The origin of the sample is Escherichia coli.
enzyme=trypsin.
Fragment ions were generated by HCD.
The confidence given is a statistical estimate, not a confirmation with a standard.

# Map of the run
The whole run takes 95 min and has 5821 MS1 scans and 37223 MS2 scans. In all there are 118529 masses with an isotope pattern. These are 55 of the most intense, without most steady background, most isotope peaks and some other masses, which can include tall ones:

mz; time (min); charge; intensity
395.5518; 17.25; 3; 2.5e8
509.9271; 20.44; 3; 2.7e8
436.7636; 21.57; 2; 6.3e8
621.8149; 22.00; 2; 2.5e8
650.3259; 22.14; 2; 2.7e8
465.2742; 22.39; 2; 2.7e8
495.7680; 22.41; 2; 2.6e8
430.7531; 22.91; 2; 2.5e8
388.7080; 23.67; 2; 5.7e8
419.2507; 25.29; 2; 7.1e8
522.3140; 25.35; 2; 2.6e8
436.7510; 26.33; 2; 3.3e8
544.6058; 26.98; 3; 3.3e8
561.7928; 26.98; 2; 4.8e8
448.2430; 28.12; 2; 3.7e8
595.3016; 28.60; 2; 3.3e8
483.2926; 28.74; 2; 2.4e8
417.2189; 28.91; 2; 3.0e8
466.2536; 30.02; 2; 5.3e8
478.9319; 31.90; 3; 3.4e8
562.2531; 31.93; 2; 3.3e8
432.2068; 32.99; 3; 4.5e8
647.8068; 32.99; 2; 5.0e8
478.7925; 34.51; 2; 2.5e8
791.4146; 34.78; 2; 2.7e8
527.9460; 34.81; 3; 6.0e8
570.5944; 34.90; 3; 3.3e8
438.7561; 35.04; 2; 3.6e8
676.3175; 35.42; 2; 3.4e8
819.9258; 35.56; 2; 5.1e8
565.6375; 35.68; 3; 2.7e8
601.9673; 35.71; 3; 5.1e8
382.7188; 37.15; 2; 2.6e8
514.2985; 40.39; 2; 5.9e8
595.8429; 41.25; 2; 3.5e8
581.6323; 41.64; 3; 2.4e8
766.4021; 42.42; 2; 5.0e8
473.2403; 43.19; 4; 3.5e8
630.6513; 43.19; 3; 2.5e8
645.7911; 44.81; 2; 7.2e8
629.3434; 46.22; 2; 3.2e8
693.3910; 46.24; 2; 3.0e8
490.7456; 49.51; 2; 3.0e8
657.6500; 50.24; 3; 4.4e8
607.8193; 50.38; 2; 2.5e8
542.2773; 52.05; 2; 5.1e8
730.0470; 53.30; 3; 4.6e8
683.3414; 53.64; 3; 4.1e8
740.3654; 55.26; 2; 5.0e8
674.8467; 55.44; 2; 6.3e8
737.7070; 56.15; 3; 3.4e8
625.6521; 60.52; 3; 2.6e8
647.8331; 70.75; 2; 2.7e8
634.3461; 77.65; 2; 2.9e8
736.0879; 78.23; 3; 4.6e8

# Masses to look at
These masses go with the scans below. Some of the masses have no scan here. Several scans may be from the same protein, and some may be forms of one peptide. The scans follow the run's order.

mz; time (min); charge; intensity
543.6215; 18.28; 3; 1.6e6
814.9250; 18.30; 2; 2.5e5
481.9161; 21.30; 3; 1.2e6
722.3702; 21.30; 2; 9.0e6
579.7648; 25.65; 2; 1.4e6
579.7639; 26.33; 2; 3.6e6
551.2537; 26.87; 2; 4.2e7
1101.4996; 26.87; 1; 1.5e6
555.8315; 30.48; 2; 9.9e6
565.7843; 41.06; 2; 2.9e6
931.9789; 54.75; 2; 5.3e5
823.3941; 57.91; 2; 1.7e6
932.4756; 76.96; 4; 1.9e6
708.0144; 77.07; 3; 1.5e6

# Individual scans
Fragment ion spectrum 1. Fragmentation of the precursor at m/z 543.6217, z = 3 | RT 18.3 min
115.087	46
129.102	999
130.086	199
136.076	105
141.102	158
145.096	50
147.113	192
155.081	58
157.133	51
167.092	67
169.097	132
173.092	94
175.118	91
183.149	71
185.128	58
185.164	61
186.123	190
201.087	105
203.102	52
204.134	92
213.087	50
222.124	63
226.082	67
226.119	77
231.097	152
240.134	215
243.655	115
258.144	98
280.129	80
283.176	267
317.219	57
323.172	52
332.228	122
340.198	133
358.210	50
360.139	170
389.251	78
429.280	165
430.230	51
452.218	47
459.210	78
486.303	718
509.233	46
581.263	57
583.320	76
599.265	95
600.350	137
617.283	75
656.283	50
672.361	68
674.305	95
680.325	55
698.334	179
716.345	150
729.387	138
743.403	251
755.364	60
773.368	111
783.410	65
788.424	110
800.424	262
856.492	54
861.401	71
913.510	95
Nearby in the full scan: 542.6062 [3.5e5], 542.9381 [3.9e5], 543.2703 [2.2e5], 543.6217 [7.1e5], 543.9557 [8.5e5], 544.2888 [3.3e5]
First choice: EKTEEVIAENPGK[+57.0215]K, 75%
Source protein: 6-phosphogluconate dehydrogenase, decarboxylating (gnd, P00350), if the peptide is right
Peak identities: y1-H2O (129.102) | y4 (486.303) | y7 (800.424) | b2-H2O (240.134) | y1-NH3 (130.086) | y1 (147.113) | b6-H2O (698.334) | TEE internal (360.139) | b6 (716.345) | y6 (729.387) | y5 (600.350) | PGK[+57.0215] internal (340.198) | y2 (332.228) | y4++ (243.655) | b2 (258.144) | b5-H2O (599.265) | y8 (913.510) | TEEV internal (459.210) | y3 (389.251) | y5-NH3 (583.320) | b5 (617.283)

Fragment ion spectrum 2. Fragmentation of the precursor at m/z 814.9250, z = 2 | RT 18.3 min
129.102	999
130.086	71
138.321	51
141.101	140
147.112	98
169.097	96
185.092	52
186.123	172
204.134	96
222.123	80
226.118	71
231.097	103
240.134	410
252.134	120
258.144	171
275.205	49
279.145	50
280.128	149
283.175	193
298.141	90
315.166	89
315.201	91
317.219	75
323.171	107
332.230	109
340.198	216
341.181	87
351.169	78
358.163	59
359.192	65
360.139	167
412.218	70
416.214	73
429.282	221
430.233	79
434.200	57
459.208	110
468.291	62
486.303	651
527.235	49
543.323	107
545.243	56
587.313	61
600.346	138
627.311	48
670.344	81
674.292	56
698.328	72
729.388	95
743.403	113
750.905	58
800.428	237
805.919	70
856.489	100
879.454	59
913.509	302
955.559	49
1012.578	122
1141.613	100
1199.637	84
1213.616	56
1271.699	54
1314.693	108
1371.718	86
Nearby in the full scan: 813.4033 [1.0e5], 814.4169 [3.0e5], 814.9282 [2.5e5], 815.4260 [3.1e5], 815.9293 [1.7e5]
First choice: EKTEEVIAENPGK[+57.0215]K, 60%; or EKTEEVIAE[+57.0215]NPGKK, 10%
Source protein: 6-phosphogluconate dehydrogenase, decarboxylating (gnd, P00350), if the peptide is right
Peak identities, taking the likeliest candidate: y1-H2O (129.102) | y4 (486.303) | b2-H2O (240.134) | y8 (913.509) | y7 (800.428) | PGK[+57.0215] internal (340.198) | b2 (258.144) | TEE internal (360.139) | y5 (600.346) | y9 (1012.578) | TEEV internal (459.208) | y2 (332.230) | y10 (1141.613) | y1 (147.112) | y6 (729.388) | y2-NH3 (315.201) | b3-H2O (341.181) | y12 (1371.718) | b6-H2O (698.328) | y1-NH3 (130.086) | p-H2O++ (805.919) | b3 (359.192) | y4-H2O (468.291) | EEV internal (358.163)

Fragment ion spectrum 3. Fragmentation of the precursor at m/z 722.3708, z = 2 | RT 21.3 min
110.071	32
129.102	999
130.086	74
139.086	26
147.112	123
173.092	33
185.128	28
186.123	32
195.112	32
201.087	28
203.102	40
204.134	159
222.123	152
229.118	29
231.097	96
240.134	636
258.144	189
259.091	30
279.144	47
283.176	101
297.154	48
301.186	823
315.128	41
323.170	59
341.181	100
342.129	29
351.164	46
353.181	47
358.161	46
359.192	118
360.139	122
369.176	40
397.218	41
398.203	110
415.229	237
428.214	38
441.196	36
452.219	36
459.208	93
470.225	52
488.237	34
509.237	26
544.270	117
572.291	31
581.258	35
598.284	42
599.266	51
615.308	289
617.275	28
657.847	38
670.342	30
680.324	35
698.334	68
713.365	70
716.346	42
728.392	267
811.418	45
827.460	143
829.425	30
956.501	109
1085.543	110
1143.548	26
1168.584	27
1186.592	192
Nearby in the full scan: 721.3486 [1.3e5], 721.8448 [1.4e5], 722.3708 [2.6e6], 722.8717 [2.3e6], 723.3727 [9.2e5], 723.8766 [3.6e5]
First choice: EKTEEVIAENPGK, 99%
Source protein: 6-phosphogluconate dehydrogenase, decarboxylating (gnd, P00350)
Peak identities: y1-H2O (129.102) | y3 (301.186) | b2-H2O (240.134) | y6 (615.308) | y7 (728.392) | y4 (415.229) | y11 (1186.592) | b2 (258.144) | y2 (204.134) | y8 (827.460) | y1 (147.112) | TEE internal (360.139) | b3 (359.192) | y5 (544.270) | y10 (1085.543) | y4-NH3 (398.203) | y9 (956.501) | y3-H2O (283.176) | b3-H2O (341.181) | TE internal (231.097) | TEEV internal (459.208) | y1-NH3 (130.086) | p-H2O++ (713.365) | b6-H2O (698.334) | b4-H2O (470.225) | b5-H2O (599.266) | EEV internal (358.161) | b7-H2O (811.418) | y6-NH3 (598.284) | b6 (716.346) | AEN internal (315.128) | y4-H2O (397.218) | TE-CO internal (203.102) | y12++ (657.847) | IAEN internal (428.214) | b4 (488.237) | AE-CO internal (173.092) | y2-H2O (186.123) | b7 (829.425) | EE internal (259.091) | EV internal (229.118) | TEE-H2O internal (342.129) | b5 (617.275) | AE internal (201.087) | IA internal (185.128) | y11-H2O (1168.584) | b10 (1143.548)

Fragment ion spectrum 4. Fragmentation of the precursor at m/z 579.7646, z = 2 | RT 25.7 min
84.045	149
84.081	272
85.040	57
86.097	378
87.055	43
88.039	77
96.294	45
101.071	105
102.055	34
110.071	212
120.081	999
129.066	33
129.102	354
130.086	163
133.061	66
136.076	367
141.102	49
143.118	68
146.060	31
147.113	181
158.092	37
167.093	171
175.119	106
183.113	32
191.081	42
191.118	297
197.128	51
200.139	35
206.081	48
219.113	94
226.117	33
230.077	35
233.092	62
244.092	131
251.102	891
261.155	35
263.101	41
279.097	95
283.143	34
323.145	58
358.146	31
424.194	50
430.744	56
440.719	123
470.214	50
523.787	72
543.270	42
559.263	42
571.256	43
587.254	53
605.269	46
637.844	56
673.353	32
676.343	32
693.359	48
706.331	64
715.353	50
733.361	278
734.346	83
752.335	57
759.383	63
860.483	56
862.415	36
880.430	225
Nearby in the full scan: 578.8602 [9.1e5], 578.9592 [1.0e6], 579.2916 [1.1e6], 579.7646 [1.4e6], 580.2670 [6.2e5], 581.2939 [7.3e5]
First choice: DYFGAH[+57.0215]TYK, 60%
Source protein: 6-phosphogluconate dehydrogenase, decarboxylating (gnd, P00350), if the peptide is right
Peak identities: imm(F) (120.081) | a2 (251.102) | imm(Y) (136.076) | y1-H2O (129.102) | y6 (733.361) | imm(K-NH3) (84.081) | y7 (880.430) | imm(H) (110.071) | y1 (147.113) | y1-NH3 (130.086) | y7++ (440.719) | GA-CO internal (101.071) | b2 (279.097) | a1 (88.039) | GAH[+57.0215] internal (323.145) | GAH[+57.0215]T internal (424.194) | FGAH[+57.0215] internal (470.214) | y6-H2O (715.353) | p-NH3++ (571.256) | y7-H2O (862.415) | GA internal (129.066) | y5 (676.343)

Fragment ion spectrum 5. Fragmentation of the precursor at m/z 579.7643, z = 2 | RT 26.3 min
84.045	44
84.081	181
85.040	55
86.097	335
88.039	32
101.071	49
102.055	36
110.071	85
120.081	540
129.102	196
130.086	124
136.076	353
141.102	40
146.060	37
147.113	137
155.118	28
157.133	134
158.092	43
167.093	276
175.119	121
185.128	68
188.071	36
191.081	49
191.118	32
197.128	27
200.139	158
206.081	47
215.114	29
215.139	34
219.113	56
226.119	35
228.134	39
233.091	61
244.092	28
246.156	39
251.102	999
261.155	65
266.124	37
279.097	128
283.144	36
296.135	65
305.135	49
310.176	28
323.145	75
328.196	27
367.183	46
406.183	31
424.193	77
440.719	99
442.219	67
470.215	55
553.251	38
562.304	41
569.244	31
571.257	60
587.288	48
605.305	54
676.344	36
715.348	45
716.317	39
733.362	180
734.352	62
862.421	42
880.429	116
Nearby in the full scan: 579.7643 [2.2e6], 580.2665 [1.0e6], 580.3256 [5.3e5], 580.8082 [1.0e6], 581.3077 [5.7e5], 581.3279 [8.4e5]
First choice: DYFGAH[+57.0215]TYK, 75%
Source protein: 6-phosphogluconate dehydrogenase, decarboxylating (gnd, P00350), if the peptide is right
Peak identities: a2 (251.102) | imm(F) (120.081) | imm(Y) (136.076) | y1-H2O (129.102) | imm(K-NH3) (84.081) | y6 (733.362) | y1 (147.113) | b2 (279.097) | y1-NH3 (130.086) | y7 (880.429) | y7++ (440.719) | imm(H) (110.071) | GAH[+57.0215]T internal (424.193) | GAH[+57.0215] internal (323.145) | H[+57.0215]T internal (296.135) | FGAH[+57.0215] internal (470.215) | y4 (605.305) | y4-H2O (587.288) | y6++ (367.183) | y6-H2O (715.348) | y7-H2O (862.421) | AH[+57.0215] internal (266.124) | y5 (676.344) | a1 (88.039) | y2 (310.176)

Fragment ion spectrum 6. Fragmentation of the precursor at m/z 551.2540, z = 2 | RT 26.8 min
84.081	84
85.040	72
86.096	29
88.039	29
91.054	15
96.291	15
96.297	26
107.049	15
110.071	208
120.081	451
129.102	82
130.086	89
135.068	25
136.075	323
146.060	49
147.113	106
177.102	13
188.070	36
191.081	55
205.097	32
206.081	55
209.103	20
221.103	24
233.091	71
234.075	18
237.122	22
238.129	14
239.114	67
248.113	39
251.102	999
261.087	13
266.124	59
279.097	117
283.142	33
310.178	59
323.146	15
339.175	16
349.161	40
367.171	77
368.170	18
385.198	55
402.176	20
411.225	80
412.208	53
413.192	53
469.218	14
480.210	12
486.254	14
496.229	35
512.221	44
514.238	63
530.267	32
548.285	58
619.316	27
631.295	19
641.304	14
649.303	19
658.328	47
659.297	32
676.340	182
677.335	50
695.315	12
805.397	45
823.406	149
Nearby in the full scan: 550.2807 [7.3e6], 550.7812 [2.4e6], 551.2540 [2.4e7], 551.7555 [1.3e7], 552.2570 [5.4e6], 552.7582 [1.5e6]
First choice: DYFGAHTYK, 99%
Source protein: 6-phosphogluconate dehydrogenase, decarboxylating (gnd, P00350)
Peak identities: a2 (251.102) | imm(F) (120.081) | imm(Y) (136.075) | imm(H) (110.071) | y6 (676.340) | y7 (823.406) | b2 (279.097) | y1 (147.113) | y1-NH3 (130.086) | imm(K-NH3) (84.081) | y1-H2O (129.102) | y3 (411.225) | GAHT internal (367.171) | HT internal (239.114) | y2 (310.178) | GAH internal (266.124) | y4 (548.285) | y7++ (412.208) | FGAH internal (413.192) | y6-H2O (658.328) | y7-H2O (805.397) | y4-H2O (530.267) | FG internal (205.097) | a1 (88.039) | y5 (619.316) | HT-H2O internal (221.103) | AH internal (209.103) | HTY internal (402.176) | b2-H2O (261.087) | FG-CO internal (177.102)

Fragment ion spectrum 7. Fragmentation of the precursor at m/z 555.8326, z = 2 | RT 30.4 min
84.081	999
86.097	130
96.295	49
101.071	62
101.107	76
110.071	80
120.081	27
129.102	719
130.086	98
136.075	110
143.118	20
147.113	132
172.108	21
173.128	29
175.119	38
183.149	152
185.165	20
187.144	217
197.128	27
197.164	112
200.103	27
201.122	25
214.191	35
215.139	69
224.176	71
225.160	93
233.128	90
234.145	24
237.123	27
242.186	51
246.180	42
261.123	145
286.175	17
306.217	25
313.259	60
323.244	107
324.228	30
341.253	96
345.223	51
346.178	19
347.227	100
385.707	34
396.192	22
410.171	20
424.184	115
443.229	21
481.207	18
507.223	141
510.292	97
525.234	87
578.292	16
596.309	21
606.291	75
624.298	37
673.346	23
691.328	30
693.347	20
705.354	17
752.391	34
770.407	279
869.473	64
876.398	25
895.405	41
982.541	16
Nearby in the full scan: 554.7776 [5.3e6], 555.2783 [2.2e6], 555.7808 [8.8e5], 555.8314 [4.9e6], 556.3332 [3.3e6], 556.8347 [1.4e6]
First choice: KLVPYYTVK, 99%
Source protein: 6-phosphogluconate dehydrogenase, decarboxylating (gnd, P00350)
Peak identities: imm(K-NH3) (84.081) | y1-H2O (129.102) | y6 (770.407) | y1 (147.113) | imm(L/I) (86.097) | PYY internal (424.184) | imm(Y) (136.075) | b3-H2O (323.244) | y3 (347.227) | y1-NH3 (130.086) | y4 (510.292) | b3 (341.253) | b2-NH3 (225.160) | PYYT internal (525.234) | a1 (101.107) | b2-H2O (224.176) | y7 (869.473) | a3 (313.259) | b2 (242.186) | y2 (246.180) | PYYTV internal (624.298) | a2 (214.191) | y6-H2O (752.391) | y6++ (385.707) | b3-NH3 (324.228) | y5 (673.346)

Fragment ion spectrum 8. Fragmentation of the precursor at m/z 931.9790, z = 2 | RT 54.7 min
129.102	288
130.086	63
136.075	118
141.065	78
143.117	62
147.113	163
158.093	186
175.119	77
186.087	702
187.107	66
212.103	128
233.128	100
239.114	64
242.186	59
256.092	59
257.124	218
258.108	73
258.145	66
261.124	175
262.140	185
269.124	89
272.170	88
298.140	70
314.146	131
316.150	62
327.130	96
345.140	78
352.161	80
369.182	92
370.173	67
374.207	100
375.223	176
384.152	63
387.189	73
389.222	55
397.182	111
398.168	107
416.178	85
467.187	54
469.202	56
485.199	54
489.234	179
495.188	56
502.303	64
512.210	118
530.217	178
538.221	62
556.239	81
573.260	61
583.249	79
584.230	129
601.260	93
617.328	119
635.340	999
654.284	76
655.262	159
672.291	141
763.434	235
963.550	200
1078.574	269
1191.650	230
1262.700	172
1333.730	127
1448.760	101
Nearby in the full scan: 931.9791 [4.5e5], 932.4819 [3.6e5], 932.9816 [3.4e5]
First choice: [+57.0215]-AGAGTDAAIDSLKPYLDK, 65%
Source protein: 6-phosphogluconate dehydrogenase, decarboxylating (gnd, P00350), if the peptide is right
Peak identities: y5 (635.340) | b2 (186.087) | y1-H2O (129.102) | y9 (1078.574) | y6 (763.434) | y10 (1191.650) | b3 (257.124) | y8 (963.550) | a2 (158.093) | y2 (262.140) | PYLD internal (489.234) | b6 (530.217) | y3 (375.223) | PY internal (261.124) | y11 (1262.700) | y1 (147.113) | b8 (672.291) | b4 (314.146) | y12 (1333.730) | y5-H2O (617.328) | b6-H2O (512.210) | imm(Y) (136.075) | b5-H2O (397.182) | y13 (1448.760) | PY-CO internal (233.128) | PYL internal (374.207) | b7 (601.260) | b7-H2O (583.249) | AGTD internal (345.140) | b8-H2O (654.284) | AIDS internal (387.189) | DAA internal (258.108) | IDS-H2O internal (298.140) | b3-H2O (239.114) | LKPY internal (502.303) | y1-NH3 (130.086) | IDS internal (316.150) | a7 (573.260) | LK internal (242.186)

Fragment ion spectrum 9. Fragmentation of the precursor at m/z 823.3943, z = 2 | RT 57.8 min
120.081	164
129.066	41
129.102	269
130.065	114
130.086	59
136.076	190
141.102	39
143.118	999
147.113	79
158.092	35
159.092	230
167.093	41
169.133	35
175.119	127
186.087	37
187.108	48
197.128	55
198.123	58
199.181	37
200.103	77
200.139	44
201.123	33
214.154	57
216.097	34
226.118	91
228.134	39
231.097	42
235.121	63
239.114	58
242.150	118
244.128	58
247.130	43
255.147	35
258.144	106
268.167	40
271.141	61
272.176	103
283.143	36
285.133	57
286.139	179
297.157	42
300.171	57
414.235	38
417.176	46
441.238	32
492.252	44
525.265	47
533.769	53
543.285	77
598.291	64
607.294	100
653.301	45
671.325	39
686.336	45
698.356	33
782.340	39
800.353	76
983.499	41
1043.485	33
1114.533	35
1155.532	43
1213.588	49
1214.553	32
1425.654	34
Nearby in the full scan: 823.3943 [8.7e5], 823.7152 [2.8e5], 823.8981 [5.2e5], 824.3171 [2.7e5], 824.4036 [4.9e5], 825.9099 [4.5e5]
First choice: [+57.0215]-IDKEGVFHTEWLD, 70%
Source protein: 6-phosphogluconate dehydrogenase, decarboxylating (gnd, P00350), if the peptide is right
Peak identities: a1 (143.118) | imm(W) (159.092) | b2 (286.139) | imm(F) (120.081) | a2 (258.144) | WL-CO internal (272.176) | b10++ (607.294) | b4 (543.285) | y6 (800.353) | b10-H2O++ (598.291) | HT internal (239.114) | DK internal (244.128) | FH internal (285.133) | WL internal (300.171) | b9-H2O++ (533.769) | b10 (1213.588) | b4-H2O (525.265) | TEW internal (417.176) | b8++ (492.252) | y2 (247.130) | TE internal (231.097) | b8 (983.499) | y6-H2O (782.340) | b3 (414.235) | y10-H2O (1214.553)

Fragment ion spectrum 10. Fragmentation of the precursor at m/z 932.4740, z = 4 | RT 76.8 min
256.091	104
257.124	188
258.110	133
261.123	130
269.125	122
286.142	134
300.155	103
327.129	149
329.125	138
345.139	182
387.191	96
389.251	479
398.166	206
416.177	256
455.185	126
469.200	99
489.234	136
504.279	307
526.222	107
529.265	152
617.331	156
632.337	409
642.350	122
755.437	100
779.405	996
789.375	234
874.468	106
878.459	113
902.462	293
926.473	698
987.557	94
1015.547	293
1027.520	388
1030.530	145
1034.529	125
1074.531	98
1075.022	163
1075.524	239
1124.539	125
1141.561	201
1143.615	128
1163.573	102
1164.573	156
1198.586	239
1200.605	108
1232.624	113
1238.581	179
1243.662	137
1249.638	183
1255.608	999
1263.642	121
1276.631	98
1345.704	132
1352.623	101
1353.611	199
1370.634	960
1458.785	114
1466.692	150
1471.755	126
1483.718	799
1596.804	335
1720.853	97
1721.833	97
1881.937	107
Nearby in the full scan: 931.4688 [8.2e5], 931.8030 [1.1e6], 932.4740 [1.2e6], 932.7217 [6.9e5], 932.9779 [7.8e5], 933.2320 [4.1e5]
First choice: AGAGTDAAIDSLK[+58.0055]PYLDKGDIIIDGGNTFFQDTIR, 20%; or AGAGTDAAIDSLKPYLDK[+58.0055]GDIIIDGGNTFFQDTIR, 15%
Source protein: 6-phosphogluconate dehydrogenase, decarboxylating (gnd, P00350), if the peptide is right
Peak identities, taking the likeliest candidate: y11 (1255.608) | y6 (779.405) | y12 (1370.634) | y13 (1483.718) | y7 (926.473) | y3 (389.251) | y5 (632.337) | y8 (1027.520) | y14 (1596.804) | y4 (504.279) | DKGD internal (416.177) | y10 (1198.586) | y9 (1141.561) | y12-NH3 (1353.611) | b4 (257.124) | y22++ (1249.638) | QDT internal (345.139) | y11-NH3 (1238.581) | PYLDK internal (617.331) | y13-NH3 (1466.692) | QDT-H2O internal (327.129) | PYLD internal (489.234) | GDI internal (286.142) | DAA internal (258.110) | PY internal (261.123) | b6-H2O (455.185) | y9-NH3 (1124.539) | b7-H2O (526.222) | y17 (1881.937) | AID internal (300.155) | y12-H2O (1352.623) | AIDS internal (387.191)

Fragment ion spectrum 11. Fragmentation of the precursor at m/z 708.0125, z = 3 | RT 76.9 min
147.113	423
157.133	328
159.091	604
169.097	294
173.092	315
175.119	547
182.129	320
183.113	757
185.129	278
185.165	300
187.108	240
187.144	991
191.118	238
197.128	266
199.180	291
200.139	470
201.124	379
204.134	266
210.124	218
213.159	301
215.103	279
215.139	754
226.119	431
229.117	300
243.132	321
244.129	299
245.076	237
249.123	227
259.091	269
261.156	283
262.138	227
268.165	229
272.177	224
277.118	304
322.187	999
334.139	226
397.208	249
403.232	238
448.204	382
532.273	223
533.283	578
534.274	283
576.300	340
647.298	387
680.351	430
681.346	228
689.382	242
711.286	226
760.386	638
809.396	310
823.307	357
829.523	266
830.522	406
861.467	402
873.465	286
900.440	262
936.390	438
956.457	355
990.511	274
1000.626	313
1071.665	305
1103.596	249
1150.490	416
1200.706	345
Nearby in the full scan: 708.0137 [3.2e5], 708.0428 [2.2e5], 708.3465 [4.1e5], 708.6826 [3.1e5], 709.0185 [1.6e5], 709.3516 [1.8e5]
First choice: KDEDGN[+0.9840]YLVDVILDEAANK, 85%
Source protein: 6-phosphogluconate dehydrogenase, decarboxylating (gnd, P00350)
Peak identities: y7 (760.386) | b8 (936.390) | b2-H2O (226.119) | y1 (147.113) | b10 (1150.490) | y6 (647.298) | b7 (823.307) | y15-NH3++ (809.396) | b2 (244.129) | y8 (873.465) | y2 (261.156) | y4 (403.232) | y5 (532.273)

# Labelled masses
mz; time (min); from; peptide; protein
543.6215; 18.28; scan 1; EKTEEVIAENPGK[+57.0215]K (uncertain); gnd, if the peptide is right
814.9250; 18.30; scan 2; EKTEEVIAENPGK[+57.0215]K (uncertain); gnd, if the peptide is right
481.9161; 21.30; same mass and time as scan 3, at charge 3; EKTEEVIAENPGK; gnd
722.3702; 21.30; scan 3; EKTEEVIAENPGK; gnd
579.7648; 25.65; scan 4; DYFGAH[+57.0215]TYK (uncertain); gnd, if the peptide is right
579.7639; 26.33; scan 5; DYFGAH[+57.0215]TYK (uncertain); gnd, if the peptide is right
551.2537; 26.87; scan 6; DYFGAHTYK; gnd
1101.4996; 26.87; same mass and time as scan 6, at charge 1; DYFGAHTYK; gnd
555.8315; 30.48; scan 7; KLVPYYTVK; gnd
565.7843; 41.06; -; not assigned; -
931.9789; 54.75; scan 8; [+57.0215]-AGAGTDAAIDSLKPYLDK (uncertain); gnd, if the peptide is right
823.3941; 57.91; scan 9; [+57.0215]-IDKEGVFHTEWLD (uncertain); gnd, if the peptide is right
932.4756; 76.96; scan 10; AGAGTDAAIDSLK[+58.0055]PYLDKGDIIIDGGNTFFQDTIR (only a guess); gnd, if the peptide is right
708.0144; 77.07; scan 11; KDEDGN[+0.9840]YLVDVILDEAANK; gnd

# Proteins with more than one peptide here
- Scans 3, 6, 7 and 11: 4 peptides of 6-phosphogluconate dehydrogenase, decarboxylating (gnd, P00350). These scans cover residues 37-58, 242-260 and 446-454 of its 468 residues. Scans 1, 2, 4, 5, 8, 9 and 10 may belong here too.